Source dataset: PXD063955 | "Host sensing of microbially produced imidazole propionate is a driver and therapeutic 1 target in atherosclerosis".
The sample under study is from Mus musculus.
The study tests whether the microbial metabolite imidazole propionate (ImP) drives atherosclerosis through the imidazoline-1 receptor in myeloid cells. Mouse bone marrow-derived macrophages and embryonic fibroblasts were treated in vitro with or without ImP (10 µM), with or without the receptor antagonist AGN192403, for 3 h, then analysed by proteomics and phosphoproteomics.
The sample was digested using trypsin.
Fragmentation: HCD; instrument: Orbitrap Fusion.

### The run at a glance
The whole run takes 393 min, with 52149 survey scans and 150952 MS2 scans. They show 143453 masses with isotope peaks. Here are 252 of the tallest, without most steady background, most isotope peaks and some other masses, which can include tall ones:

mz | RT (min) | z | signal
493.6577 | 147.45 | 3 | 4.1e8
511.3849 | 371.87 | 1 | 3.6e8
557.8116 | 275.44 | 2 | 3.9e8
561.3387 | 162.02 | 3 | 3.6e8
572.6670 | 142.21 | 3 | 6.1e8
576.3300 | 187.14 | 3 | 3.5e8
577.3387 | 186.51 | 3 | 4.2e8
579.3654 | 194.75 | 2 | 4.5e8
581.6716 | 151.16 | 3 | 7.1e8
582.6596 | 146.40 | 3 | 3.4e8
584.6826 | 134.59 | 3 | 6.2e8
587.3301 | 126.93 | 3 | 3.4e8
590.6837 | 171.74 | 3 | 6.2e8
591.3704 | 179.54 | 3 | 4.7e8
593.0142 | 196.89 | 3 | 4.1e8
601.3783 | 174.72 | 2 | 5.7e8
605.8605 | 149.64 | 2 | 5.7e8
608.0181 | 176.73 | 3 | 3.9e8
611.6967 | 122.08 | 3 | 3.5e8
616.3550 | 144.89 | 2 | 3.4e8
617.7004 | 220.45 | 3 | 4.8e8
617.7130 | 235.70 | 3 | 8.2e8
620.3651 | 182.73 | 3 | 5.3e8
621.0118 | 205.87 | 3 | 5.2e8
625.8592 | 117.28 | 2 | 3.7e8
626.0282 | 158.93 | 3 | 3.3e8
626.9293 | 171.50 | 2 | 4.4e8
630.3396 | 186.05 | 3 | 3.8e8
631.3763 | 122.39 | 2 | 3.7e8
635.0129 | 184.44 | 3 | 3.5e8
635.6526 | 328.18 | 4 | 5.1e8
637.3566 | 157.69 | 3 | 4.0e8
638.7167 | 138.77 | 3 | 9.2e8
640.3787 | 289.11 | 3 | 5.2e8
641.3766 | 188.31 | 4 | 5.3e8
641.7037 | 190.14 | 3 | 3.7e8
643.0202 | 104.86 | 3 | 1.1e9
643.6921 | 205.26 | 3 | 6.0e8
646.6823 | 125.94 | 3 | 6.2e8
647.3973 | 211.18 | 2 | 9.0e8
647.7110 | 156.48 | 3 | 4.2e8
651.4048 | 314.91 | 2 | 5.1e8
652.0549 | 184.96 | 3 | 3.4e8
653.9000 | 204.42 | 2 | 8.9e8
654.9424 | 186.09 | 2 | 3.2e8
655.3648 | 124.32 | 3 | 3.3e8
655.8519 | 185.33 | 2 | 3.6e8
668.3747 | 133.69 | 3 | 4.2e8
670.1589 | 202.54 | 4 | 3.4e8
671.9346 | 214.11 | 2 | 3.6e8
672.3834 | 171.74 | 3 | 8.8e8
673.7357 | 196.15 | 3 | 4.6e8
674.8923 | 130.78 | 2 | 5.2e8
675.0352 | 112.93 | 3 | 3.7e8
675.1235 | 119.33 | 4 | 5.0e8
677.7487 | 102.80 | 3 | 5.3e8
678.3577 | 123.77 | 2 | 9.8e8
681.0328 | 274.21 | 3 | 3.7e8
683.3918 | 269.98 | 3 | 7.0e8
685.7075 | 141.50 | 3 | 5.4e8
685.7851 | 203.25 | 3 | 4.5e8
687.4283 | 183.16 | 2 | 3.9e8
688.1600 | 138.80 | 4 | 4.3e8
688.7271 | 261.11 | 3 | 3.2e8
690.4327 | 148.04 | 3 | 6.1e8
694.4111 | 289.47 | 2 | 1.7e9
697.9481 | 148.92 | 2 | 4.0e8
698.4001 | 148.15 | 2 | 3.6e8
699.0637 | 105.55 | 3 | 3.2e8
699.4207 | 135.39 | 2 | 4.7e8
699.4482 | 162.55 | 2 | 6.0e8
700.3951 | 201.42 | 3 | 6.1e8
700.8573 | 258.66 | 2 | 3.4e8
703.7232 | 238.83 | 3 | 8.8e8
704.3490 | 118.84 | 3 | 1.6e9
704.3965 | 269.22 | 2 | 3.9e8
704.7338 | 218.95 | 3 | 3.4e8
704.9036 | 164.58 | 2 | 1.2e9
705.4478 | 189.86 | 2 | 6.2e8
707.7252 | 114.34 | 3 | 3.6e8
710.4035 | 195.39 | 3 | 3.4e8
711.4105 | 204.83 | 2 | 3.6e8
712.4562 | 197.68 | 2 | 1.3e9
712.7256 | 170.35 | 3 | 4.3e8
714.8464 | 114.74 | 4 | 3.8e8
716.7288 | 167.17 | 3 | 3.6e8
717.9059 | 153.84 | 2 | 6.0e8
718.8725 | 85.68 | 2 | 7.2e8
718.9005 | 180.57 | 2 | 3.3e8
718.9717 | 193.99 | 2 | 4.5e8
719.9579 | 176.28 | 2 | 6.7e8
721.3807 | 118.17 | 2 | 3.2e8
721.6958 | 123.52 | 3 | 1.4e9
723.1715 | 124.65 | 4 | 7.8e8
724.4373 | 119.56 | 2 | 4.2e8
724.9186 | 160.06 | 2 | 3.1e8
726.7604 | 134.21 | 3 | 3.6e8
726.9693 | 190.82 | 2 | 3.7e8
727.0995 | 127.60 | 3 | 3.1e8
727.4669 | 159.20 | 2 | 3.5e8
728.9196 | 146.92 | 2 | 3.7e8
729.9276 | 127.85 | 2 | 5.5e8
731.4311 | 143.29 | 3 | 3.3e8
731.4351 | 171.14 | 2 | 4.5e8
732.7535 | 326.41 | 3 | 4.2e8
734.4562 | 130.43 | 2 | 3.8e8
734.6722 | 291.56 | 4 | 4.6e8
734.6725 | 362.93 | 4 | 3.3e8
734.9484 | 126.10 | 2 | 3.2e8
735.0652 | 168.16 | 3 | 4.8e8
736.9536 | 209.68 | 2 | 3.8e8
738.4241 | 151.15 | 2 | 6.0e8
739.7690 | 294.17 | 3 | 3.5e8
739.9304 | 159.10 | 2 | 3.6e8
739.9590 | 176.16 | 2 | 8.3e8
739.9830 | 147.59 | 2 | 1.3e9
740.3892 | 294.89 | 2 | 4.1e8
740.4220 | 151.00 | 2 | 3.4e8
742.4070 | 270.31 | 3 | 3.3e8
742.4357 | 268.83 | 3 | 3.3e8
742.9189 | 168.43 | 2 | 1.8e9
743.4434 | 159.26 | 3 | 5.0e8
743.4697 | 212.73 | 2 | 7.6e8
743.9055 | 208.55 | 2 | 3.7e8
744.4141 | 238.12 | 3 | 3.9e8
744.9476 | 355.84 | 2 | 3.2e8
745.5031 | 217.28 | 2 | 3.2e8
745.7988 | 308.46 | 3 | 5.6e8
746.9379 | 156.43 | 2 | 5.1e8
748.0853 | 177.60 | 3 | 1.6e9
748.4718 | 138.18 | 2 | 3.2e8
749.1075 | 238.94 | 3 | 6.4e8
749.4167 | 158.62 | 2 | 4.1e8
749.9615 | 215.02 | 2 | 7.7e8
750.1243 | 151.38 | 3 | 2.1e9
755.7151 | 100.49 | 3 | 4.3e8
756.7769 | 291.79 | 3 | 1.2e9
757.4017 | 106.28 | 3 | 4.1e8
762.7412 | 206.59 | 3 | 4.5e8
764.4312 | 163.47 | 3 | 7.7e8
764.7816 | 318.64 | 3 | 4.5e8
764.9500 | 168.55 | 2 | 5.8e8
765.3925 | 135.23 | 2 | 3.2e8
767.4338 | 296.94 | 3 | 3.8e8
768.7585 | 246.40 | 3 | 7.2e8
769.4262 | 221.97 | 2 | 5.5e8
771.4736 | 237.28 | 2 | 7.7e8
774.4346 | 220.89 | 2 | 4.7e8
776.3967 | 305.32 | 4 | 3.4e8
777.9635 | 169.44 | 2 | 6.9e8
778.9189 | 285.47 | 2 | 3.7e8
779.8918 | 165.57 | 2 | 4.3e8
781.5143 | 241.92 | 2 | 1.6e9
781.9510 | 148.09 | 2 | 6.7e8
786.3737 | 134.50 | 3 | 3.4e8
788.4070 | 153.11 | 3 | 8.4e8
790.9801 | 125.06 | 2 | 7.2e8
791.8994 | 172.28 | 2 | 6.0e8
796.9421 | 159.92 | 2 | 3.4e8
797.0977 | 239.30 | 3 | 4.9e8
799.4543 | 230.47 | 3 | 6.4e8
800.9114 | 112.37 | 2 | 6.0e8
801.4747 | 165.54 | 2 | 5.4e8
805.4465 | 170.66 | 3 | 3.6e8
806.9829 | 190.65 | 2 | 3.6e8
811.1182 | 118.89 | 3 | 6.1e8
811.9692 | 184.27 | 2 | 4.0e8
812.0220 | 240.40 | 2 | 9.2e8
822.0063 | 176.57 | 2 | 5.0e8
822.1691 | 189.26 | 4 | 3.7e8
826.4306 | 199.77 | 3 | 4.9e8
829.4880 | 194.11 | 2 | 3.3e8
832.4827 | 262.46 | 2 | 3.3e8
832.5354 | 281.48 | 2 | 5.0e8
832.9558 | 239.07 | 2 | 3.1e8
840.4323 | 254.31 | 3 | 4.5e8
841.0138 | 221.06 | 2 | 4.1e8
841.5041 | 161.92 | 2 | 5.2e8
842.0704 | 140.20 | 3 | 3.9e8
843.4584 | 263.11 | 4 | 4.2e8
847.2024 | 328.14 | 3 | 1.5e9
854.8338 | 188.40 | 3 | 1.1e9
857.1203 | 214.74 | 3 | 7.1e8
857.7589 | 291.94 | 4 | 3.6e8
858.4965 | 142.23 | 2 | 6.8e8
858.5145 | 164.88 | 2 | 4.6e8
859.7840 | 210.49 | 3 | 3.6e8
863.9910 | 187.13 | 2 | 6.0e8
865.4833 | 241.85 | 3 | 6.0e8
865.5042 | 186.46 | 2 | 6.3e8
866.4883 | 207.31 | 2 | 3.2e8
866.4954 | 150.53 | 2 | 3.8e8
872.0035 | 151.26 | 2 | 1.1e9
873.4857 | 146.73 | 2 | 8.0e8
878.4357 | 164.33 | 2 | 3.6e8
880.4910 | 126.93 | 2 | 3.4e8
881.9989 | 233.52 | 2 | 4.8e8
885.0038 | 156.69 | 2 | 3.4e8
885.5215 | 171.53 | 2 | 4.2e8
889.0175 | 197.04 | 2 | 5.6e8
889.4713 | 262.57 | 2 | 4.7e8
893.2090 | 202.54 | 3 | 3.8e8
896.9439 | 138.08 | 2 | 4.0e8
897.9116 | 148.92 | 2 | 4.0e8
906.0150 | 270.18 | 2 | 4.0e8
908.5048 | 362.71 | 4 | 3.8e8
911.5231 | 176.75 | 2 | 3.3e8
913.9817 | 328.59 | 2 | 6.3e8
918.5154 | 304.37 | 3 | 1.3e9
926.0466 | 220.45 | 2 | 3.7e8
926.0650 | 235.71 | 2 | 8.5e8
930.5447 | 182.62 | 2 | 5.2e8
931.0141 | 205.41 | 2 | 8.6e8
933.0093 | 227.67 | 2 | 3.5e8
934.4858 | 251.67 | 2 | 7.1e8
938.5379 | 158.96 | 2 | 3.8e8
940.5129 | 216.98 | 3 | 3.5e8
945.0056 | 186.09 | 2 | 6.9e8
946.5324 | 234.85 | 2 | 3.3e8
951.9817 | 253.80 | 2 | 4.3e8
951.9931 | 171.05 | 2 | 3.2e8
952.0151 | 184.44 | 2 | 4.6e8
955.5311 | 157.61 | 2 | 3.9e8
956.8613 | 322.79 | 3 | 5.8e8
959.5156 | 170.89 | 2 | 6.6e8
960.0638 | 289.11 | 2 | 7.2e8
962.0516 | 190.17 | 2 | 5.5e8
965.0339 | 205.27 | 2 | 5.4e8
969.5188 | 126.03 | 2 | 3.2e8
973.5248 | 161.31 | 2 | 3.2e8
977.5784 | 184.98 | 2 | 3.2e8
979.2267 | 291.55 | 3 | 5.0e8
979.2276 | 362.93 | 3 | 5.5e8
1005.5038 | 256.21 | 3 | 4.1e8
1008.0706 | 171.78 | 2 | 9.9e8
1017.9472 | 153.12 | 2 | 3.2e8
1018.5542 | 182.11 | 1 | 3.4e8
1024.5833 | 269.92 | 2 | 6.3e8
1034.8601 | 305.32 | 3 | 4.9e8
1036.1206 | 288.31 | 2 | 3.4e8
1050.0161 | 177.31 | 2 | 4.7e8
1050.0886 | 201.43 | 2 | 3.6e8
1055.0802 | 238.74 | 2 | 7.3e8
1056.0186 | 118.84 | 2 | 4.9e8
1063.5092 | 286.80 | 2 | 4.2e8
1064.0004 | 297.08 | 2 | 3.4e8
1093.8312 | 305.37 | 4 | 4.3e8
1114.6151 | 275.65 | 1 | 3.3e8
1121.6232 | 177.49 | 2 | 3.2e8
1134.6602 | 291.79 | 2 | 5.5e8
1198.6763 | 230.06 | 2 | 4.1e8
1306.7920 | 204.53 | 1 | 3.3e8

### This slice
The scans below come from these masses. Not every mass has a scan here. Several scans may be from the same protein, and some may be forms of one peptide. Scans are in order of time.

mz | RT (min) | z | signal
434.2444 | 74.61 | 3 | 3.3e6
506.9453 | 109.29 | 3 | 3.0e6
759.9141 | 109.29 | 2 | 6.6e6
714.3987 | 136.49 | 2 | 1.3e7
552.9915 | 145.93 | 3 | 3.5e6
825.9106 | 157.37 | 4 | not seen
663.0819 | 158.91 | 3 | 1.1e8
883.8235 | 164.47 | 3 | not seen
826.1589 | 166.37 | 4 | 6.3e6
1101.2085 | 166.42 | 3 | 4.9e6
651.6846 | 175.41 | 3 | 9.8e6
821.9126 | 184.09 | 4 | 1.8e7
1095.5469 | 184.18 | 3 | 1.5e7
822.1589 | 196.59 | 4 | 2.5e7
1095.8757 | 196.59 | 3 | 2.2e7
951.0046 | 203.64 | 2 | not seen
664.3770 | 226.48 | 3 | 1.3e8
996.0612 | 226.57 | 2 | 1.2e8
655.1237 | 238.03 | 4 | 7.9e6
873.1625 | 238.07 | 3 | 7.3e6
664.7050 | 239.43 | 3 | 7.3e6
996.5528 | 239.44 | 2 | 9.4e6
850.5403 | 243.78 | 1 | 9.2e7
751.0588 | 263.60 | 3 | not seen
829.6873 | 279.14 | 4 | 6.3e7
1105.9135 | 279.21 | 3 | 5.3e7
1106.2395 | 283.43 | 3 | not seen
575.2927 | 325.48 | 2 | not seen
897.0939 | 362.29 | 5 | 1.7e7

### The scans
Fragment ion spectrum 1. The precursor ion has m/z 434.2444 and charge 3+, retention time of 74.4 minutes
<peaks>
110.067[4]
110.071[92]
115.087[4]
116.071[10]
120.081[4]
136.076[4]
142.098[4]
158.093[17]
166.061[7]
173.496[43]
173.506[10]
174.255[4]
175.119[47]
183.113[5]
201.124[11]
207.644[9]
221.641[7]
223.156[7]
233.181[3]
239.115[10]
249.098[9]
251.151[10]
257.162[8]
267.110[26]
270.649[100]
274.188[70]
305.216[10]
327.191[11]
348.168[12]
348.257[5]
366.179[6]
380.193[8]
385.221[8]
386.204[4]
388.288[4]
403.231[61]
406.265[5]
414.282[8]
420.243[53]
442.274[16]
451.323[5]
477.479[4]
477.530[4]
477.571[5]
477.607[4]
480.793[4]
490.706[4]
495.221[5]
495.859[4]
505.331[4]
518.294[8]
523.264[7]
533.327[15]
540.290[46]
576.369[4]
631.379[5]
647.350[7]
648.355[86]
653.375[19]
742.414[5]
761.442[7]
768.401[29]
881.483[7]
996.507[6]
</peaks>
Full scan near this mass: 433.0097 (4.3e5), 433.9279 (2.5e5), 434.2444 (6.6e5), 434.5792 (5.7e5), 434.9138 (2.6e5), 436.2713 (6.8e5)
Suggested sequence: (tmtpro)-DIDIHEVR [high]
From: Heterogeneous nuclear ribonucleoprotein U (Hnrnpu, Q8VEK3)
Peaks accounted for:
y1 +R 175.119
y2 +V 274.188
y3 +E 403.231
y4 +H 540.290
y4++ 270.649
y5 +I 653.375
y5++ 327.191
y6 +D 768.401
y7 +I 881.483
b1 +(tmtpro)-D 420.243
b2 +I 533.327
b3 +D 648.355
b4 +I 761.442
y1-NH3 158.093
y2-NH3 257.162
y3-H2O 385.221
y3-NH3 386.204
y4-NH3 523.264
a2 505.331
internal-IH-CO 223.156
internal-HE-CO 239.115
internal-HE-H2O 249.098
internal-IH 251.151
internal-HE 267.110
internal-DIH 366.179
internal-IHE 380.193
internal-DIHE 495.221
immonium H 110.071
cleaved tag 305.216

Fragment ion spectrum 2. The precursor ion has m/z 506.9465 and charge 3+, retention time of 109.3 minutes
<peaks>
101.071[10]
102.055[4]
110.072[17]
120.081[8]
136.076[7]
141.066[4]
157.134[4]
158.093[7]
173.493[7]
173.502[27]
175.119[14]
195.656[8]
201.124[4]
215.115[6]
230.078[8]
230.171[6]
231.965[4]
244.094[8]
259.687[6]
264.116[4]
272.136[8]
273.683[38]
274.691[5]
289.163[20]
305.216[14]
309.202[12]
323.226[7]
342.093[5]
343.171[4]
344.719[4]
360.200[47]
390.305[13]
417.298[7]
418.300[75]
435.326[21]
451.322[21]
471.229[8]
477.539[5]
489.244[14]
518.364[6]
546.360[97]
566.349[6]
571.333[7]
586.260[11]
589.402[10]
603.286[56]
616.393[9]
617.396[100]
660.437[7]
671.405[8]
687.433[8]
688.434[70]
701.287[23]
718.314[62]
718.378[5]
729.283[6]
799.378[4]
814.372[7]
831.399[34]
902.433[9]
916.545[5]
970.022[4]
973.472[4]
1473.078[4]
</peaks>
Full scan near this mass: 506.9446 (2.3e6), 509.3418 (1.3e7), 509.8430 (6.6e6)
Suggested sequence: (tmtpro)-LQAALDNEAGGR [high]
From: Heterogeneous nuclear ribonucleoprotein U (Hnrnpu, Q8VEK3)
Peaks accounted for:
y1 +R 175.119
y3 +GG 289.163
y4 +A 360.200
y5 +E 489.244
y6 +N 603.286
y7 +D 718.314
y8 +L 831.399
y9 +A 902.433
y10 +A 973.472
b1 +(tmtpro)-L 418.300
b2 +Q 546.360
b3 +A 617.396
b4 +A 688.434
b6 +LD 916.545
y1-NH3 158.093
y2-NH3 215.115
y3-NH3 272.136
y4-NH3 343.171
y5-H2O 471.229
y6-NH3 586.260
y7-NH3 701.287
y8-NH3 814.372
b4-NH3 671.405
a1 390.305
a2 518.364
a3 589.402
a4 660.437
internal-DN 230.078
internal-NE 244.094
immonium Q 101.071
immonium E 102.055
cleaved tag 305.216

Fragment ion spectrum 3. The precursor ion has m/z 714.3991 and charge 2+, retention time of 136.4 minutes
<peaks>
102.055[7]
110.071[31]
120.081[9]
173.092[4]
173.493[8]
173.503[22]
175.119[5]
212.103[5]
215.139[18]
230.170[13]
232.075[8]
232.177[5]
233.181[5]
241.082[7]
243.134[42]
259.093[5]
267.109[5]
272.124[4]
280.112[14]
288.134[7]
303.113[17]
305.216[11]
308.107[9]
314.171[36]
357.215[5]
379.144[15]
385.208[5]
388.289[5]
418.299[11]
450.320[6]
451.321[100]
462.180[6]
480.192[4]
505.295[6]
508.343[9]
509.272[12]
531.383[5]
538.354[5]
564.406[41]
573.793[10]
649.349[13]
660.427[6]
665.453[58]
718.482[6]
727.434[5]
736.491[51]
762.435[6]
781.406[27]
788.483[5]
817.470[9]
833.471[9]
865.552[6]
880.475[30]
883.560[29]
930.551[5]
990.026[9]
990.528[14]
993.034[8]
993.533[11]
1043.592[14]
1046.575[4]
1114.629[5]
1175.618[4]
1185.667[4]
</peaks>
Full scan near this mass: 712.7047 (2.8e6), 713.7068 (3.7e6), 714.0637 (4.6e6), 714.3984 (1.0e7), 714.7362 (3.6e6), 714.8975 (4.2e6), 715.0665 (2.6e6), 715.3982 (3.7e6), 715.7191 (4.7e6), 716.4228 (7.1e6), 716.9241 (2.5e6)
Suggested sequence: IEAAC(cam)FATIK(tmtpro) [high]
From: Isocitrate dehydrogenase [NAD] subunit alpha, mitochondrial (Idh3a, Q9D6R2)
Peaks accounted for:
y1 +K(tmtpro) 451.321
y2 +I 564.406
y3 +T 665.453
y4 +A 736.491
y5 +F 883.560
y6 +C(cam) 1043.592
y7 +A 1114.629
y8 +A 1185.667
b2 +IE 243.134
b3 +A 314.171
b4 +A 385.208
y4-H2O 718.482
y5-H2O 865.552
y9-NH3++ 649.349
a2 215.139
a4 357.215
internal-AT 173.092
internal-AC(cam) 232.075
internal-EAA 272.124
internal-C(cam)F-CO 280.112
internal-AAC(cam) 303.113
internal-C(cam)F 308.107
internal-AC(cam)F 379.144
internal-C(cam)FAT 480.192
immonium E 102.055
immonium F 120.081
cleaved tag 305.216

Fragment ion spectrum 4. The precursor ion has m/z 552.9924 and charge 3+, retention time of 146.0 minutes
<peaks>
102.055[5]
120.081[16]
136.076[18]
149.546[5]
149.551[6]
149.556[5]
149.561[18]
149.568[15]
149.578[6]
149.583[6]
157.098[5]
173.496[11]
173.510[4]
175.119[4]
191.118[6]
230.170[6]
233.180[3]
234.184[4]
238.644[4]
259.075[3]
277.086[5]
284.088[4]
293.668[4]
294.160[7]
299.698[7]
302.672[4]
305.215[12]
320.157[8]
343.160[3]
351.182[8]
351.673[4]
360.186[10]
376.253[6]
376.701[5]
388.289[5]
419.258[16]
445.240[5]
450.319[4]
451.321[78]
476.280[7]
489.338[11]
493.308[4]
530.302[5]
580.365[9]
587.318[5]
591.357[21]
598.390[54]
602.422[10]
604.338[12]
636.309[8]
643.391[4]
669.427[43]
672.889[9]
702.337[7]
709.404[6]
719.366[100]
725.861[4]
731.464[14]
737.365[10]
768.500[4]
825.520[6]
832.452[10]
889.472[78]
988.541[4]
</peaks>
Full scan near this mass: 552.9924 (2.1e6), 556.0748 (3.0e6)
Suggested sequence: (tmtpro)-NGQDLGVAFK(tmtpro) [high]
From: Heterogeneous nuclear ribonucleoprotein U (Hnrnpu, Q8VEK3)
Peaks accounted for:
y1 +K(tmtpro) 451.321
y2 +F 598.390
y2++ 299.698
y3 +A 669.427
y4 +V 768.500
y5 +G 825.520
b1 +(tmtpro)-N 419.258
b2 +G 476.280
b3 +Q 604.338
b4 +D 719.366
b5 +L 832.452
b6 +G 889.472
b7 +V 988.541
b3-NH3 587.318
b4-NH3 702.337
internal-GV 157.098
immonium F 120.081
cleaved tag 305.215

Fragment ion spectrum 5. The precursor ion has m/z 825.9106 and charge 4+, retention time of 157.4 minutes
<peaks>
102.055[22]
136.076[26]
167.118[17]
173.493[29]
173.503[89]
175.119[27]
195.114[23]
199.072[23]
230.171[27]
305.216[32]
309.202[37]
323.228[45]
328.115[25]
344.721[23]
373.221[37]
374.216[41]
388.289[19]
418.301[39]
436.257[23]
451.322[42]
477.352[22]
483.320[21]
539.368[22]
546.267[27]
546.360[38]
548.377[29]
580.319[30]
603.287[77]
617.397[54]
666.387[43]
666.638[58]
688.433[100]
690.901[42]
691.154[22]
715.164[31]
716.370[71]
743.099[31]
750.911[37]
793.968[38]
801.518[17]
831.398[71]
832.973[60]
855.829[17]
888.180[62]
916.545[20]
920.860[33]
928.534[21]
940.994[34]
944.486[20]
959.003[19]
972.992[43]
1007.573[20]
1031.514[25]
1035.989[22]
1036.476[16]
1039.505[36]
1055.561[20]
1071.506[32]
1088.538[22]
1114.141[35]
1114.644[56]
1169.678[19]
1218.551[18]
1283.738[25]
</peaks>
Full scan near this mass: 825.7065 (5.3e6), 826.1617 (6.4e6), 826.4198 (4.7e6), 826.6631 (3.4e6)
Against scan 2, this peptide measures about 1781.80 Da heavier. The peaks in common include that scan's b1, b2, b3, b4, b6 and y1.
Suggested sequence: (tmtpro)-LQAALDNEAGGRPAM(ox)EPGNGSLDLGGDAAGR [high]
From: Heterogeneous nuclear ribonucleoprotein U (Hnrnpu, Q8VEK3)
Peaks accounted for:
y1 +R 175.119
y4 +AAG 374.216
y6 +GD 546.267
y7 +G 603.287
y8 +L 716.370
y9 +D 831.398
y10 +L 944.486
y11 +S 1031.514
y12 +G 1088.538
y22++ 1035.989
y23++ +A 1071.506
b1 +(tmtpro)-L 418.301
b2 +Q 546.360
b3 +A 617.397
b4 +A 688.433
b5 +L 801.518
b6 +D 916.545
b12++ 750.911
b16++ 972.992
y23-CH4SO++ 1039.505
immonium E 102.055
cleaved tag 305.216

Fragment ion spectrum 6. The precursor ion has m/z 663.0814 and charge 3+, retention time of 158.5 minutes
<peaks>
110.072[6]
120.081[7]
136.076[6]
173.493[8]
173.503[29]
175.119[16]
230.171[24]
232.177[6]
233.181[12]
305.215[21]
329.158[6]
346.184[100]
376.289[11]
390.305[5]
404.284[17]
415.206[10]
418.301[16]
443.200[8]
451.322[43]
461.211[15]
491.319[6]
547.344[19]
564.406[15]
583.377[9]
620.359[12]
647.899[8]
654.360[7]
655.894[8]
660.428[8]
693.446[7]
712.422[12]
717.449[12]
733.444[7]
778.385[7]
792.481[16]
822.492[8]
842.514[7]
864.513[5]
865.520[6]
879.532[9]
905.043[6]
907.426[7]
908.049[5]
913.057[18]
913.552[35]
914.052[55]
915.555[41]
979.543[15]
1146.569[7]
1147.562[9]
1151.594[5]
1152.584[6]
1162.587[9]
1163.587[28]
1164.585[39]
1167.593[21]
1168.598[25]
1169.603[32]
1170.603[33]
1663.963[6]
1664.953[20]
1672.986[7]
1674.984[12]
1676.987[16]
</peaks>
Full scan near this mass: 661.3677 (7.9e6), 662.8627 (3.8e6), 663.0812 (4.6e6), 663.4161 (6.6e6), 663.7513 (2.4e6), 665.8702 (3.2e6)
Suggested sequence: (tmtpro)-VSELK(tmtpro)EELK(tmtpro) [high]
From: Heterogeneous nuclear ribonucleoprotein U (Hnrnpu, Q8VEK3)
Peaks accounted for:
y1 +K(tmtpro) 451.322
y2 +L 564.406
y3 +E 693.446
y4 +E 822.492
y8++ 792.481
b1 +(tmtpro)-V 404.284
b2 +S 491.319
b3 +E 620.359
b4 +L 733.444
b5++ +K(tmtpro) 583.377
b6++ +E 647.899
b7++ +E 712.422
a1 376.289
cleaved tag 305.215

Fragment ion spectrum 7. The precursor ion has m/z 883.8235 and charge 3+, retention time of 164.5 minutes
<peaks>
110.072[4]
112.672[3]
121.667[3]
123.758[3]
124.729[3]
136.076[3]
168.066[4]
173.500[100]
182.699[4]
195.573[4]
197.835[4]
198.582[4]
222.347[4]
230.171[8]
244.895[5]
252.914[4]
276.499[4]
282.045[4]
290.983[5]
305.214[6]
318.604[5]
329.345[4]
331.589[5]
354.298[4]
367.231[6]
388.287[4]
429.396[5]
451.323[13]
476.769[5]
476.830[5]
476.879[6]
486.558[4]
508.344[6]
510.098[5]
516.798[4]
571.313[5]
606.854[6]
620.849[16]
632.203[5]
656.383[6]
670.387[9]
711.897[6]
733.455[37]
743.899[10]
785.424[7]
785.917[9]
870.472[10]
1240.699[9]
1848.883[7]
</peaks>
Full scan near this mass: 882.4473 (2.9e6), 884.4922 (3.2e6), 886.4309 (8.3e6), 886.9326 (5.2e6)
Suggested sequence: (tmtpro)-K(tmtpro)DC(cam)EVVM(ox)M(ox)IGLPGAGK(tmtpro) [fairly high]
From: Heterogeneous nuclear ribonucleoprotein U (Hnrnpu, Q8VEK3)
Peaks accounted for:
y1 +K(tmtpro) 451.323
y2 +G 508.344
y5 +PGA 733.455
y5++ 367.231
b4++ 571.313
b5 +V 1240.699
b5++ 620.849
b6++ +V 670.387
b7++ +M(ox) 743.899
cleaved tag 305.214

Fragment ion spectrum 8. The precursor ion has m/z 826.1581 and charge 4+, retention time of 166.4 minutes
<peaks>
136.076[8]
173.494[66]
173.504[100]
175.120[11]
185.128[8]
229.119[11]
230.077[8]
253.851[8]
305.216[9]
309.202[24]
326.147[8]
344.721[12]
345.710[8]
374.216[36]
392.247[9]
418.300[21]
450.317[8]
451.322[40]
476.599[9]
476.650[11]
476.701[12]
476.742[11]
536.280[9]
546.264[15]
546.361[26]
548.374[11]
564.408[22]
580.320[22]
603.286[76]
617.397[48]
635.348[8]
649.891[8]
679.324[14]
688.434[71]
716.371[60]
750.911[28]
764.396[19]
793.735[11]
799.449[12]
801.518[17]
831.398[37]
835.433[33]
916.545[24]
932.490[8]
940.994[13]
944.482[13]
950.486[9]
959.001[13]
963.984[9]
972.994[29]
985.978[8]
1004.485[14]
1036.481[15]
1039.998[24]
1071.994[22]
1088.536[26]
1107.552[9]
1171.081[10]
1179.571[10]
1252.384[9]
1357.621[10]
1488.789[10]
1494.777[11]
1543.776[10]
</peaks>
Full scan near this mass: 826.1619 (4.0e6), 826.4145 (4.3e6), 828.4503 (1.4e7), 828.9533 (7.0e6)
Relative to scan 5, this peptide measures about 0.99 Da heavier. Shared peaks include scan 5's y1, y4, y6, y7, y8, y9, y10 and y12. Moved by the same mass, divided by the ion's charge: that scan's y22++ to 1036.481, y23++ to 1071.994.
Suggested sequence: (tmtpro)-LQAALDNEAGGRPAM(ox)EPGN(deam)GSLDLGGDAAGR [fairly high]
From: Heterogeneous nuclear ribonucleoprotein U (Hnrnpu, Q8VEK3)
Peaks accounted for:
y1 +R 175.120
y4 +AAG 374.216
y6 +GD 546.264
y7 +G 603.286
y8 +L 716.371
y9 +D 831.398
y10 +L 944.482
y12 +GS 1088.536
y15++ +PGN(deam) 679.324
y22++ 1036.481
y23++ +A 1071.994
b1 +(tmtpro)-L 418.300
b2 +Q 546.361
b3 +A 617.397
b4 +A 688.434
b5 +L 801.518
b6 +D 916.545
b12++ 750.911
b16++ 972.994
b19++ +PGN(deam) 1107.552
b21++ +GS 1179.571
y22-CH4SO++ 1004.485
y23-CH4SO++ 1039.998
b16-H2O++ 963.984
internal-AL 185.128
internal-LD 229.119
internal-DN 230.077
cleaved tag 305.216

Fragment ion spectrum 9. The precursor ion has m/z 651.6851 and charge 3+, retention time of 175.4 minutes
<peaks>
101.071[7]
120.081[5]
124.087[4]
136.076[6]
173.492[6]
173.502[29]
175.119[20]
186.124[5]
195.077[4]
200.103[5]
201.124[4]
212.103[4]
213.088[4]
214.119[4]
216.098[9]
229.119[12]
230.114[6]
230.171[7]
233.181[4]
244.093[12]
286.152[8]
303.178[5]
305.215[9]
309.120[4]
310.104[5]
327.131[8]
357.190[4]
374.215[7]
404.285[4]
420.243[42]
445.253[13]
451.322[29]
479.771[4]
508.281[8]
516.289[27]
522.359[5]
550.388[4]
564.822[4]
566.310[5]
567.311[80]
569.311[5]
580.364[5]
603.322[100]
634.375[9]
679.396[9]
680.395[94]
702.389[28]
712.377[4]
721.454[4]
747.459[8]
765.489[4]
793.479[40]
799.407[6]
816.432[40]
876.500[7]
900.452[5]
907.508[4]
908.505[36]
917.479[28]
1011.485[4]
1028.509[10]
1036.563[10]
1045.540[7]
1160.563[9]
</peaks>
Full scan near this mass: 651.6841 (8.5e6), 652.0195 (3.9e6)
Suggested sequence: (tmtpro)-N(deam)FILDQTNVSAAAQR [high]
From: Heterogeneous nuclear ribonucleoprotein U (Hnrnpu, Q8VEK3)
Peaks accounted for:
y1 +R 175.119
y2 +Q 303.178
y3 +A 374.215
y4 +A 445.253
y5 +A 516.289
y6 +S 603.322
y7 +V 702.389
y8 +N 816.432
y9 +T 917.479
y10 +Q 1045.540
y11 +D 1160.563
b1 +(tmtpro)-N(deam) 420.243
b2 +F 567.311
b3 +I 680.395
b4 +L 793.479
b5 +D 908.505
b6 +Q 1036.563
y2-NH3 286.152
y3-NH3 357.190
y8-NH3 799.407
y9-NH3 900.452
y10-NH3 1028.509
a4 765.489
internal-NV-CO 186.124
internal-AQ 200.103
internal-LD-CO 201.124
internal-QT-H2O 212.103
internal-NV 214.119
internal-TN 216.098
internal-LD 229.119
internal-QT 230.114
internal-DQ 244.093
immonium Q 101.071
immonium F 120.081
cleaved tag 305.215

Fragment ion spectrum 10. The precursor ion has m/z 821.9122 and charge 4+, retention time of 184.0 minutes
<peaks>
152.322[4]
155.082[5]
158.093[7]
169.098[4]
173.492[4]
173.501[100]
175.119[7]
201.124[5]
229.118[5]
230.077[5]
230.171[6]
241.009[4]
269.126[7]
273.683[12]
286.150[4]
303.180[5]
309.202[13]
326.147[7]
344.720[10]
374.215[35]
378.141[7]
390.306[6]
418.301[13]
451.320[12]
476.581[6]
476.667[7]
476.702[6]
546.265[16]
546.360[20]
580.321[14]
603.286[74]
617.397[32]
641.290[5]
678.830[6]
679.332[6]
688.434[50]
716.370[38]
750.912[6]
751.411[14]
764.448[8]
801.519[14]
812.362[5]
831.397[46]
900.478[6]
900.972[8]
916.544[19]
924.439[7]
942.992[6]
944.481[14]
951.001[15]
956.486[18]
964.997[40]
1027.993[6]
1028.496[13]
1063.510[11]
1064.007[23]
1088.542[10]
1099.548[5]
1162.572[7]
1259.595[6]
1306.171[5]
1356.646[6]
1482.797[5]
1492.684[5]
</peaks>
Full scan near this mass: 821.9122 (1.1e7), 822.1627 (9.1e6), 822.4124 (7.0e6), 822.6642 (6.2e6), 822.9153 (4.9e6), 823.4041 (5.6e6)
Relative to scan 5, this peptide measures about 15.99 Da lighter. Recurring here: that scan's y1, y4, y6, y7, y8, y9, y10 and y12. Moved by the same mass, divided by the ion's charge: that scan's b16++ to 964.997, y22++ to 1027.993, y23++ to 1063.510.
Suggested sequence: (tmtpro)-LQAALDNEAGGRPAMEPGNGSLDLGGDAAGR [high]
From: Heterogeneous nuclear ribonucleoprotein U (Hnrnpu, Q8VEK3)
Peaks accounted for:
y1 +R 175.119
y3 +AG 303.180
y4 +A 374.215
y6 +GD 546.265
y7 +G 603.286
y8 +L 716.370
y9 +D 831.397
y10 +L 944.481
y12 +GS 1088.542
y14 +GN 1259.595
y15 +P 1356.646
y15++ 678.830
y22++ 1027.993
y23++ +A 1063.510
b1 +(tmtpro)-L 418.301
b2 +Q 546.360
b3 +A 617.397
b4 +A 688.434
b5 +L 801.519
b6 +D 916.544
b12++ 750.912
b15++ +PAM 900.478
b16++ +E 964.997
y1-NH3 158.093
y3-NH3 286.150
b12-H2O 1482.797
b16-NH3++ 956.486
b21-NH3++ 1162.572
a1 390.306
internal-PG 155.082
internal-PA 169.098
internal-SL 201.124
internal-LD 229.118
internal-DN 230.077
internal-PGN 269.126
internal-PGNG 326.147
y15++ 13C 679.332
b15++ 13C 900.972
y22++ 13C 1028.496
y23++ 13C 1064.007

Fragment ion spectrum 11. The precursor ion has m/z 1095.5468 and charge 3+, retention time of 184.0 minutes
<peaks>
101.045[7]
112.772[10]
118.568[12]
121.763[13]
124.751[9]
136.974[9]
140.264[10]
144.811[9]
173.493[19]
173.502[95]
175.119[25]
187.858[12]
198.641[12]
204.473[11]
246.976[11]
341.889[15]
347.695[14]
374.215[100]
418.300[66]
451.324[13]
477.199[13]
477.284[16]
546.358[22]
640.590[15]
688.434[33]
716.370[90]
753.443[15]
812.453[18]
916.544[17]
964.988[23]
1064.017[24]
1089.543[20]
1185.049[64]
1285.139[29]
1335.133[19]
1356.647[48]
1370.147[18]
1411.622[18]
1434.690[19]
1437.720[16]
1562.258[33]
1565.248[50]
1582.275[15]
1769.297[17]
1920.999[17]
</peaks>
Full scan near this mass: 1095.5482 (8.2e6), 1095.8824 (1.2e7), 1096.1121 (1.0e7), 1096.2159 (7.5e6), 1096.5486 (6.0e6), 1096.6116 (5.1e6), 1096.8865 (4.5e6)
Same neutral mass as scan 10, at another charge and at about the same time. The peaks in common include scan 10's b2, b4, b6, b16++, y1, y4, y8 and y15.
Suggested sequence: (tmtpro)-LQAALDNEAGGRPAMEPGNGSLDLGGDAAGR [fairly high]
From: Heterogeneous nuclear ribonucleoprotein U (Hnrnpu, Q8VEK3)
Peaks accounted for:
y1 +R 175.119
y4 +AAG 374.215
y8 716.370
y15 1356.647
y25++ 1185.049
y29++ 1370.147
b1 +(tmtpro)-L 418.300
b2 +Q 546.358
b4 +AA 688.434
b6 +LD 916.544
b16++ 964.988
b23++ 1285.139
precursor-H2O+++ 1089.543

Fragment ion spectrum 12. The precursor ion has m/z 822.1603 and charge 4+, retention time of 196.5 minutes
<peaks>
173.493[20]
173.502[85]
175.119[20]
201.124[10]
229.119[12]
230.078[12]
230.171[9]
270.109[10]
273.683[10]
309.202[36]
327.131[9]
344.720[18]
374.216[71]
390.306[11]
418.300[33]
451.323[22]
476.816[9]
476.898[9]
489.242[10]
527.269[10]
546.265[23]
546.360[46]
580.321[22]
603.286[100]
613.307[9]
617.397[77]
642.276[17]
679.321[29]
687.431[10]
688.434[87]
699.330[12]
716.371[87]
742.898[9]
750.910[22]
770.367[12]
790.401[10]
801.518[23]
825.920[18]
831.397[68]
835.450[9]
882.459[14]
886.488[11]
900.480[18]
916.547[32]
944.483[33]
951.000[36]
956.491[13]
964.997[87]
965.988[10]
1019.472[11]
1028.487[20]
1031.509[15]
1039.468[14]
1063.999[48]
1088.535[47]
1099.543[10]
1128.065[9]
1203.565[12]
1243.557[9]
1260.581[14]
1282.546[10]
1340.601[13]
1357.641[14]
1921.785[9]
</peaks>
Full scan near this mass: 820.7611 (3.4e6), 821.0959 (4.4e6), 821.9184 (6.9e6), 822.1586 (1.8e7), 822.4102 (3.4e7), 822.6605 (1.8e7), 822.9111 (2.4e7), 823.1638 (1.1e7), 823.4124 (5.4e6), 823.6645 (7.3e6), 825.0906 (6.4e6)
Against scan 10, this peptide measures about 0.99 Da heavier. Recurring here: that scan's y1, y4, y6, y7, y8, y9, y10 and y12. Shifted by that mass, divided by the ion's charge: that scan's y14 to 1260.581, y15 to 1357.641, y15++ to 679.321, y22++ to 1028.487, y23++ to 1063.999.
Suggested sequence: (tmtpro)-LQAALDNEAGGRPAMEPGN(deam)GSLDLGGDAAGR [high]
From: Heterogeneous nuclear ribonucleoprotein U (Hnrnpu, Q8VEK3)
Peaks accounted for:
y1 +R 175.119
y4 +AAG 374.216
y5 +D 489.242
y6 +G 546.265
y7 +G 603.286
y8 +L 716.371
y9 +D 831.397
y10 +L 944.483
y11 +S 1031.509
y12 +G 1088.535
y13 +N(deam) 1203.565
y14 +G 1260.581
y15 +P 1357.641
y15++ 679.321
y22++ 1028.487
y23++ +A 1063.999
b1 +(tmtpro)-L 418.300
b2 +Q 546.360
b3 +A 617.397
b4 +A 688.434
b5 +L 801.518
b6 +D 916.547
b12++ 750.910
b15++ +PAM 900.480
b16++ +E 964.997
b19++ +PGN(deam) 1099.543
b20++ +G 1128.065
y14-NH3 1243.557
y15-NH3 1340.601
y22-H2O++ 1019.472
b16-NH3++ 956.491
a1 390.306
internal-SL 201.124
internal-LD 229.119
internal-DN 230.078
internal-PGN(deam) 270.109
internal-PGN(deam)G 327.131

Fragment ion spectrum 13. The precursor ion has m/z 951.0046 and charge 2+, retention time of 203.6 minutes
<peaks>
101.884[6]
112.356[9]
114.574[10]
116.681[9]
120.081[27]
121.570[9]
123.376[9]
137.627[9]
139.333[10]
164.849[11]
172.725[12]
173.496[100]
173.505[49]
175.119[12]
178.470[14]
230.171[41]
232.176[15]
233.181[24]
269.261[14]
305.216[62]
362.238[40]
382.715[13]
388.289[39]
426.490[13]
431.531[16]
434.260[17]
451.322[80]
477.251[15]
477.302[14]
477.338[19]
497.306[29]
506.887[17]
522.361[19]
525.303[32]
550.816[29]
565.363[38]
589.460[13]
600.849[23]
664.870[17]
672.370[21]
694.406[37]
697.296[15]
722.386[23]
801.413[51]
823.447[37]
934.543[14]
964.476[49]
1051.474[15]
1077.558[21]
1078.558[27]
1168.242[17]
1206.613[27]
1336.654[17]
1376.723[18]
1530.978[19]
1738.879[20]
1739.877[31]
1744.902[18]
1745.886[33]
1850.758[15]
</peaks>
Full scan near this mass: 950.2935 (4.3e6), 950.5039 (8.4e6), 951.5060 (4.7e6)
Suggested sequence: (tmtpro)-GYFEYIEENK(tmtpro) isolated at M+1 [fairly high]
From: Heterogeneous nuclear ribonucleoprotein U (Hnrnpu, Q8VEK3)
Peaks accounted for:
y1 +K(tmtpro) 451.322
y2 +N 565.363
y3 +E 694.406
y4 +E 823.447
b1 +(tmtpro)-G 362.238
b2 +Y 525.303
b3 +F 672.370
b4 +E 801.413
b5 +Y 964.476
b6 +I 1077.558
b7 +E 1206.613
a2 497.306
immonium F 120.081
cleaved tag 305.216
b6 13C 1078.558

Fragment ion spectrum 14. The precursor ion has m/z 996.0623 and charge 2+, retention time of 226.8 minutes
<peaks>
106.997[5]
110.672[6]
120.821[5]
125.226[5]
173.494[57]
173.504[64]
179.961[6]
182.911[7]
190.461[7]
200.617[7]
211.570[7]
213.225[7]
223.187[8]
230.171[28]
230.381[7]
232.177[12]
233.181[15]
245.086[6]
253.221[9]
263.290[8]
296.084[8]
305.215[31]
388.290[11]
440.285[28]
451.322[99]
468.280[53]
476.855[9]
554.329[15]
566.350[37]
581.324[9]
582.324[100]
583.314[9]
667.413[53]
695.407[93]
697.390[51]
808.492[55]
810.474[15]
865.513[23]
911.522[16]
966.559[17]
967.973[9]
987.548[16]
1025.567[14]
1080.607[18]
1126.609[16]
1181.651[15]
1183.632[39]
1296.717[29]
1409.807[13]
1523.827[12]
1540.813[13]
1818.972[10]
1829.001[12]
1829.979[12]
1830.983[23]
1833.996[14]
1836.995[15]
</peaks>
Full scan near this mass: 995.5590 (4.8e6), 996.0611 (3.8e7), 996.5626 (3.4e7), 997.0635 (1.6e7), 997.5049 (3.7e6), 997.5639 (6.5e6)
Suggested sequence: (tmtpro)-YNILGTNTIMDK(tmtpro) [high]
From: Heterogeneous nuclear ribonucleoprotein U (Hnrnpu, Q8VEK3)
Peaks accounted for:
y1 +K(tmtpro) 451.322
y2 +D 566.350
y3 +M 697.390
y4 +I 810.474
y5 +T 911.522
y6 +N 1025.567
y7 +T 1126.609
y8 +G 1183.632
y9 +L 1296.717
y10 +I 1409.807
b1 +(tmtpro)-Y 468.280
b2 +N 582.324
b3 +I 695.407
b4 +L 808.492
b5 +G 865.513
b6 +T 966.559
b7 +N 1080.607
b8 +T 1181.651
b11 +IMD 1540.813
y8-H2O++ 583.314
a1 440.285
a2 554.329
a3 667.413
precursor-NH3++ 987.548
cleaved tag 305.215

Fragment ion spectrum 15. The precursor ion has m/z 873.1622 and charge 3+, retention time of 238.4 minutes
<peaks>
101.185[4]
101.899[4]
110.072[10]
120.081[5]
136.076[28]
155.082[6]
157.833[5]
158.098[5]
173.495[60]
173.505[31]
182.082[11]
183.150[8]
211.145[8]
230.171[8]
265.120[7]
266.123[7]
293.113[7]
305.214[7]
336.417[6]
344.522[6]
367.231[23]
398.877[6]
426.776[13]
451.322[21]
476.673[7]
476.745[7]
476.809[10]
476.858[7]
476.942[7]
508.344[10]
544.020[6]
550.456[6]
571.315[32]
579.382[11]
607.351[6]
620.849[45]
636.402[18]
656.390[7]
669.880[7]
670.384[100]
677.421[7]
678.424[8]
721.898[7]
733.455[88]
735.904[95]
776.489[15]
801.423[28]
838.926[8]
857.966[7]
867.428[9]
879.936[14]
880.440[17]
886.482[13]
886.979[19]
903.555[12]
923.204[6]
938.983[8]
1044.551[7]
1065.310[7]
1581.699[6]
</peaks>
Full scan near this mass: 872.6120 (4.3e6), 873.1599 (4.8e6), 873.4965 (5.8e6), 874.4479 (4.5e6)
Against scan 7, the neutral mass is about 31.98 Da lighter. Recurring here: that scan's b4++, b5++, b6++, y1, y2, y5 and y5++.
Suggested sequence: (tmtpro)-K(tmtpro)DC(cam)EVVMMIGLPGAGK(tmtpro) [high]
From: Heterogeneous nuclear ribonucleoprotein U (Hnrnpu, Q8VEK3)
Peaks accounted for:
y1 +K(tmtpro) 451.322
y2 +G 508.344
y3 +A 579.382
y4 +G 636.402
y5 +P 733.455
y5++ 367.231
y7 +GL 903.555
b2++ +(tmtpro)-K(tmtpro)D 426.776
b4++ +C(cam)E 571.315
b5++ +V 620.849
b6++ +V 670.384
b7++ +M 735.904
b8++ +M 801.423
b9++ +I 857.966
b10++ +G 886.482
internal-PG 155.082
internal-LP-CO 183.150
internal-LP 211.145
cleaved tag 305.214
b10++ 13C 886.979

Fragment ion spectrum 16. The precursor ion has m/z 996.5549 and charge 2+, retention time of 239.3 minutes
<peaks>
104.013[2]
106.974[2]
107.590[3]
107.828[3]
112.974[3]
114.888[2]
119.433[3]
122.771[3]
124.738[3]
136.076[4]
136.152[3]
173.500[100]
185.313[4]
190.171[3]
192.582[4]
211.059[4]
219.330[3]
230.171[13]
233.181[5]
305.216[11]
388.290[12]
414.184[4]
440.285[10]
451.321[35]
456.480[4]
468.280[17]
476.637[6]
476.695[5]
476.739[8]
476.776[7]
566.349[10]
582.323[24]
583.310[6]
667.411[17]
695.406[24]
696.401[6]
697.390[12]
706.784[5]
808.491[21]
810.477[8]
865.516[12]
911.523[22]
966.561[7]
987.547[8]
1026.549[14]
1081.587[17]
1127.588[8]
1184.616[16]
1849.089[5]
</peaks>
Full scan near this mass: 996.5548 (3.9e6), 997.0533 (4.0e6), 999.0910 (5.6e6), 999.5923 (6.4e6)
Compared with scan 14, this peptide measures about 0.99 Da heavier. The peaks in common include scan 14's b4, b5, b6, y1, y2, y3, y4 and y5. Moved by the same mass: scan 14's b7 to 1081.587, y6 to 1026.549, y7 to 1127.588, y8 to 1184.616.
Suggested sequence: (tmtpro)-YNILGTN(deam)TIMDK(tmtpro) [high]
From: Heterogeneous nuclear ribonucleoprotein U (Hnrnpu, Q8VEK3)
Peaks accounted for:
y1 +K(tmtpro) 451.321
y2 +D 566.349
y3 +M 697.390
y4 +I 810.477
y5 +T 911.523
y6 +N(deam) 1026.549
y7 +T 1127.588
y8 +G 1184.616
b1 +(tmtpro)-Y 468.280
b2 +N 582.323
b3 +I 695.406
b4 +L 808.491
b5 +G 865.516
b6 +T 966.561
b7 +N(deam) 1081.587
a1 440.285
a3 667.411
precursor-H2O++ 987.547
immonium Y 136.076
cleaved tag 305.216

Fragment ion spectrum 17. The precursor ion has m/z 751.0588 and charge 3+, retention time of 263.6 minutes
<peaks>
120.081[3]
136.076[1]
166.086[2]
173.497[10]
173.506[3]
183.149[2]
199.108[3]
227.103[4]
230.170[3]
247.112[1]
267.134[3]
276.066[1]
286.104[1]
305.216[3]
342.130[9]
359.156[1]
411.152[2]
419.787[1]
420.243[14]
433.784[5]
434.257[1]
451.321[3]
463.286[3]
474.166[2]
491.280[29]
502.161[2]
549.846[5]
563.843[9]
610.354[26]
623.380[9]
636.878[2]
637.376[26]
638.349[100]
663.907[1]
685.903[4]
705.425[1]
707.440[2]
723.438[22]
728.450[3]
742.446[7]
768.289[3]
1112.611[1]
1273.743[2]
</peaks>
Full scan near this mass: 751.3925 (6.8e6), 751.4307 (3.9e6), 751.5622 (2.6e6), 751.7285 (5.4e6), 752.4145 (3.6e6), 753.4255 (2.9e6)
Suggested sequence: (tmtpro)-EK(tmtpro)PYFPIPEDC(cam)TF [high]
From: Heterogeneous nuclear ribonucleoprotein U (Hnrnpu, Q8VEK3)
Peaks accounted for:
y1 +F 166.086
y2 +T 267.134
y6 768.289
b1 +(tmtpro)-E 434.257
b2++ +K(tmtpro) 433.784
b4++ +PY 563.843
b5 +F 1273.743
b5++ 637.376
b6++ +P 685.903
b7++ +I 742.446
immonium F 120.081
immonium Y 136.076
cleaved tag 305.216

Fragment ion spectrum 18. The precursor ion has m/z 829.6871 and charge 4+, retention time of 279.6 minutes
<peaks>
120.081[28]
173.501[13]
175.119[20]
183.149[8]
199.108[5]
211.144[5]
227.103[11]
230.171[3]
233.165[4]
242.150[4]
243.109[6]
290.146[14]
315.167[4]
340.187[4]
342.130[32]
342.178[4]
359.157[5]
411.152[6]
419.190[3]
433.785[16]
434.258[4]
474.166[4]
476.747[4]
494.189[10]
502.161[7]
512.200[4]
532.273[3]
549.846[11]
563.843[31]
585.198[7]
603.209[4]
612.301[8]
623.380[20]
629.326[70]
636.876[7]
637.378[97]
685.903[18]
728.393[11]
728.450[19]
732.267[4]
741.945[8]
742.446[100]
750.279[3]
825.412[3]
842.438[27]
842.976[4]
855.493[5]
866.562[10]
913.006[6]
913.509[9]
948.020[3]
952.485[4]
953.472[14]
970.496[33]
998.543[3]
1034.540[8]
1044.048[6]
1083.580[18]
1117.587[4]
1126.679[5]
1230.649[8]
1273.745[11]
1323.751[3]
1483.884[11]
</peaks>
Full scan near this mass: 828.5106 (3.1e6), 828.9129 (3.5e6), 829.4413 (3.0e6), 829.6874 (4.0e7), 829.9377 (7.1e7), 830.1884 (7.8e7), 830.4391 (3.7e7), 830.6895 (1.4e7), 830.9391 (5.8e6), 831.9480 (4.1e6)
Against scan 17, the neutral mass is about 1064.56 Da heavier. Recurring here: that scan's b1, b2++, b4++, b5, b5++, b6++ and b7++. Shifted by that mass: scan 17's y1 to 1230.649 (y10 here).
Suggested sequence: (tmtpro)-EK(tmtpro)PYFPIPEDC(cam)TFIQNVPLEDR [high]
From: Heterogeneous nuclear ribonucleoprotein U (Hnrnpu, Q8VEK3)
Peaks accounted for:
y1 +R 175.119
y2 +D 290.146
y3 +E 419.190
y4 +L 532.273
y5 +P 629.326
y5++ 315.167
y6 +V 728.393
y7 +N 842.438
y8 +Q 970.496
y9 +I 1083.580
y10 +F 1230.649
b1 +(tmtpro)-E 434.258
b2 +K(tmtpro) 866.562
b2++ 433.785
b4 +PY 1126.679
b4++ 563.843
b5 +F 1273.745
b5++ 637.378
b6++ +P 685.903
b7 +I 1483.884
b7++ 742.446
b9++ +PE 855.493
b10++ +D 913.006
y5-NH3 612.301
y7-NH3 825.412
y8-H2O 952.485
y8-NH3 953.472
y8-H2O++ 476.747
b12-H2O++ 1034.540
internal-PI-CO 183.149
internal-PE-CO 199.108
internal-PI 211.144
internal-PE 227.103
internal-IQ 242.150
internal-QN 243.109
internal-IPE 340.187
internal-PED 342.130
internal-QNV 342.178
internal-PEDC(cam) 502.161
internal-PEDC(cam)T 603.209
internal-PEDC(cam)TF 750.279
immonium F 120.081
b10++ 13C 913.509

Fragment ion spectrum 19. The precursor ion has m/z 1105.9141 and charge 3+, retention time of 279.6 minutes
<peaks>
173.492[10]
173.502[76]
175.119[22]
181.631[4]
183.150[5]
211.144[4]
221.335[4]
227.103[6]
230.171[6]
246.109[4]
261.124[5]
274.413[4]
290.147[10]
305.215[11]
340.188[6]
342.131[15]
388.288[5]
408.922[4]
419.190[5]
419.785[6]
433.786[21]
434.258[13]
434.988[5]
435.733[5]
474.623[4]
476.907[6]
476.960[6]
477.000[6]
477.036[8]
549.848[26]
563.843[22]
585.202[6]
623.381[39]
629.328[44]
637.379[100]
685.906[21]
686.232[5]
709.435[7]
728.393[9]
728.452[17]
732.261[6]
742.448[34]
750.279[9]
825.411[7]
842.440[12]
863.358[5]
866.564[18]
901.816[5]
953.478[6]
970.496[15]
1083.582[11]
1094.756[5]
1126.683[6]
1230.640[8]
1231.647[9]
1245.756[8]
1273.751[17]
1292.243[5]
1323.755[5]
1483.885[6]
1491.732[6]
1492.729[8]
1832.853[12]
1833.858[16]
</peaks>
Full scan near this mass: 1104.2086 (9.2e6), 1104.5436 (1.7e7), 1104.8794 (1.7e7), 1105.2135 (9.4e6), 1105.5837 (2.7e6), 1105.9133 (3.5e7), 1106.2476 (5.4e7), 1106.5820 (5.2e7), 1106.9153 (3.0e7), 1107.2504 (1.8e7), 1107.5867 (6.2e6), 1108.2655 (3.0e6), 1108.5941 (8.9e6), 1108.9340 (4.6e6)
The same neutral mass as scan 18, in a different charge state and at about the same time. The peaks in common include scan 18's y1, y2, y3, y5, y6, y7, y8 and y9.
Suggested sequence: (tmtpro)-EK(tmtpro)PYFPIPEDC(cam)TFIQNVPLEDR [high]
From: Heterogeneous nuclear ribonucleoprotein U (Hnrnpu, Q8VEK3)
Peaks accounted for:
y1 +R 175.119
y2 +D 290.147
y3 +E 419.190
y5 +PL 629.328
y6 +V 728.393
y7 +N 842.440
y8 +Q 970.496
y9 +I 1083.582
y12 +C(cam)TF 1491.732
y15 +PED 1832.853
b1 +(tmtpro)-E 434.258
b2 +K(tmtpro) 866.564
b2++ 433.786
b4 +PY 1126.683
b4++ 563.843
b5 +F 1273.751
b5++ 637.379
b6++ +P 685.906
b7 +I 1483.885
b7++ 742.448
y7-NH3 825.411
y8-NH3 953.478
a5 1245.756
internal-PI-CO 183.150
internal-PI 211.144
internal-PE 227.103
internal-PY 261.124
internal-IPE 340.188
internal-PED 342.131
internal-PEDC(cam)TF 750.279
cleaved tag 305.215
y12 13C 1492.729
y15 13C 1833.858

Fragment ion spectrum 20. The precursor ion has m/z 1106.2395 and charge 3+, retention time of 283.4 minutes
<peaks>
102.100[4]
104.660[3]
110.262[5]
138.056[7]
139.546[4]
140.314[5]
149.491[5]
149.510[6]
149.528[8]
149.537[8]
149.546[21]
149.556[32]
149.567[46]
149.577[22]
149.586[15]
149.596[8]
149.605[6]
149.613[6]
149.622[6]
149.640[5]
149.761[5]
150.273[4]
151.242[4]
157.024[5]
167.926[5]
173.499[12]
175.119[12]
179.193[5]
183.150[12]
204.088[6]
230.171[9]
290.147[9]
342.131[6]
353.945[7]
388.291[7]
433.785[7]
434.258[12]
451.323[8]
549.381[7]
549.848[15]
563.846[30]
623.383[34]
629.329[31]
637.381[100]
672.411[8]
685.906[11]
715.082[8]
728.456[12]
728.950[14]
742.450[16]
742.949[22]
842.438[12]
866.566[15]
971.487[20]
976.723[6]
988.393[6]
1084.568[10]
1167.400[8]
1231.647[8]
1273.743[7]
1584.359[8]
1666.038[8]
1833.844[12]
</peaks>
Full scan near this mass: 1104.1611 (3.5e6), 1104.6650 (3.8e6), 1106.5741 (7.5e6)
Compared with scan 19, the neutral mass is about 0.98 Da heavier. The peaks in common include that scan's b5, b5++, b6++, b7++, y1, y2, y5 and y7. Moved by the same mass: that scan's y8 to 971.487, y9 to 1084.568, y15 to 1833.844.
Suggested sequence: (tmtpro)-EK(tmtpro)PYFPIPEDC(cam)TFIQ(deam)NVPLEDR [fairly high] or (tmtpro)-EK(tmtpro)PYFPIPEDC(cam)TFIQN(deam)VPLEDR [very low]
The fragments leave the site open.
From: Heterogeneous nuclear ribonucleoprotein U (Hnrnpu, Q8VEK3)
Peaks accounted for (top candidate):
y1 +R 175.119
y2 +D 290.147
y5 +PLE 629.329
y7 +NV 842.438
y8 +Q(deam) 971.487
y9 +I 1084.568
y10 +F 1231.647
y15 1833.844
b1 +(tmtpro)-E 434.258
b2 +K(tmtpro) 866.566
b2++ 433.785
b4++ +PY 563.846
b5 +F 1273.743
b5++ 637.381
b6++ +P 685.906
b7++ +I 742.450
internal-PED 342.131
b7++ 13C 742.949

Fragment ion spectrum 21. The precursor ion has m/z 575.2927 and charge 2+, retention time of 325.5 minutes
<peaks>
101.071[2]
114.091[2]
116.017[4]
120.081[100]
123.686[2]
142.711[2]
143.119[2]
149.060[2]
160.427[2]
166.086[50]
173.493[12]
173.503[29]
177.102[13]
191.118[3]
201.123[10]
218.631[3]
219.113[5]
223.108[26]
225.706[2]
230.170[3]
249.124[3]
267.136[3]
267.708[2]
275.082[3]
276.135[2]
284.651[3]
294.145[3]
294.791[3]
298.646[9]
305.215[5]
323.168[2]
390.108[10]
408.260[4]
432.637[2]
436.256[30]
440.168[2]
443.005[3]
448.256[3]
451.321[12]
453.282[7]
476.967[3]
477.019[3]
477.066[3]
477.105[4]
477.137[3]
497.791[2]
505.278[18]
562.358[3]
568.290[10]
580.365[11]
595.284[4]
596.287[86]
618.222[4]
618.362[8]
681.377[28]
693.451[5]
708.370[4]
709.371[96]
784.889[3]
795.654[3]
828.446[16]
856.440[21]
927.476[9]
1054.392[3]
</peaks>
Suggested sequence: (tmtpro)-MC(cam)LFAGF [high]
From: Heterogeneous nuclear ribonucleoprotein U (Hnrnpu, Q8VEK3)
Peaks accounted for:
y1 +F 166.086
y2 +G 223.108
y3 +A 294.145
b1 +(tmtpro)-M 436.256
b2 +C(cam) 596.287
b3 +L 709.371
b4 +F 856.440
b5 +A 927.476
y3-H2O 276.135
a1 408.260
a2 568.290
a3 681.377
a4 828.446
internal-FA-CO 191.118
internal-FA 219.113
immonium F 120.081
cleaved tag 305.215

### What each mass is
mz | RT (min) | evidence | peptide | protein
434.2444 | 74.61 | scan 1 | (tmtpro)-DIDIHEVR | Hnrnpu
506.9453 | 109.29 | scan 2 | (tmtpro)-LQAALDNEAGGR | Hnrnpu
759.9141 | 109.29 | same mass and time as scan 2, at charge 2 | (tmtpro)-LQAALDNEAGGR | Hnrnpu
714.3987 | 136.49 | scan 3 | IEAAC(cam)FATIK(tmtpro) | Idh3a
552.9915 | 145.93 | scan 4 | (tmtpro)-NGQDLGVAFK(tmtpro) | Hnrnpu
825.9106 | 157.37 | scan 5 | (tmtpro)-LQAALDNEAGGRPAM(ox)EPGNGSLDLGGDAAGR | Hnrnpu
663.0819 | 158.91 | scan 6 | (tmtpro)-VSELK(tmtpro)EELK(tmtpro) | Hnrnpu
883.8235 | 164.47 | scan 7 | (tmtpro)-K(tmtpro)DC(cam)EVVM(ox)M(ox)IGLPGAGK(tmtpro) | Hnrnpu
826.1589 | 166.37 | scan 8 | (tmtpro)-LQAALDNEAGGRPAM(ox)EPGN(deam)GSLDLGGDAAGR | Hnrnpu
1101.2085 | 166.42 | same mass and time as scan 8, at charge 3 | (tmtpro)-LQAALDNEAGGRPAM(ox)EPGN(deam)GSLDLGGDAAGR | Hnrnpu
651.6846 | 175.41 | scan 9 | (tmtpro)-N(deam)FILDQTNVSAAAQR | Hnrnpu
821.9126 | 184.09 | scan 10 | (tmtpro)-LQAALDNEAGGRPAMEPGNGSLDLGGDAAGR | Hnrnpu
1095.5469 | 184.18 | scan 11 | (tmtpro)-LQAALDNEAGGRPAMEPGNGSLDLGGDAAGR | Hnrnpu
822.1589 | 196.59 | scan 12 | (tmtpro)-LQAALDNEAGGRPAMEPGN(deam)GSLDLGGDAAGR | Hnrnpu
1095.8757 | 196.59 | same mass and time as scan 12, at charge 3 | (tmtpro)-LQAALDNEAGGRPAMEPGN(deam)GSLDLGGDAAGR | Hnrnpu
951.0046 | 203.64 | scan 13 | (tmtpro)-GYFEYIEENK(tmtpro) isolated at M+1 | Hnrnpu
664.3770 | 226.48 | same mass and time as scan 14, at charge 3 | (tmtpro)-YNILGTNTIMDK(tmtpro) | Hnrnpu
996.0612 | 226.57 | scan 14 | (tmtpro)-YNILGTNTIMDK(tmtpro) | Hnrnpu
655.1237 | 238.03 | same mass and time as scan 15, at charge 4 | (tmtpro)-K(tmtpro)DC(cam)EVVMMIGLPGAGK(tmtpro) | Hnrnpu
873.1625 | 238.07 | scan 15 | (tmtpro)-K(tmtpro)DC(cam)EVVMMIGLPGAGK(tmtpro) | Hnrnpu
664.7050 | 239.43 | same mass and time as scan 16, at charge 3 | (tmtpro)-YNILGTN(deam)TIMDK(tmtpro) | Hnrnpu
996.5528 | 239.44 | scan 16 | (tmtpro)-YNILGTN(deam)TIMDK(tmtpro) | Hnrnpu
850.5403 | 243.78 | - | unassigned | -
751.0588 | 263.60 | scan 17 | (tmtpro)-EK(tmtpro)PYFPIPEDC(cam)TF | Hnrnpu
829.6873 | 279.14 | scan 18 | (tmtpro)-EK(tmtpro)PYFPIPEDC(cam)TFIQNVPLEDR | Hnrnpu
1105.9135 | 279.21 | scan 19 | (tmtpro)-EK(tmtpro)PYFPIPEDC(cam)TFIQNVPLEDR | Hnrnpu
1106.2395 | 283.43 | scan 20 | (tmtpro)-EK(tmtpro)PYFPIPEDC(cam)TFIQ(deam)NVPLEDR (site uncertain) | Hnrnpu
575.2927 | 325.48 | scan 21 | (tmtpro)-MC(cam)LFAGF | Hnrnpu
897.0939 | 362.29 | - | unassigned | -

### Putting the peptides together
- Scans 1, 2, 4, 5, 6, 7, 8, 9, 10, 11, 12, 13, 14, 15, 16, 17, 18, 19, 20 and 21: 12 peptides of Heterogeneous nuclear ribonucleoprotein U (Hnrnpu, Q8VEK3). These scans cover residues 13-21, 38-68, 232-241, 329-336, 400-409, 439-460, 471-486, 501-512, 552-566 and 569-575 of its 800 residues.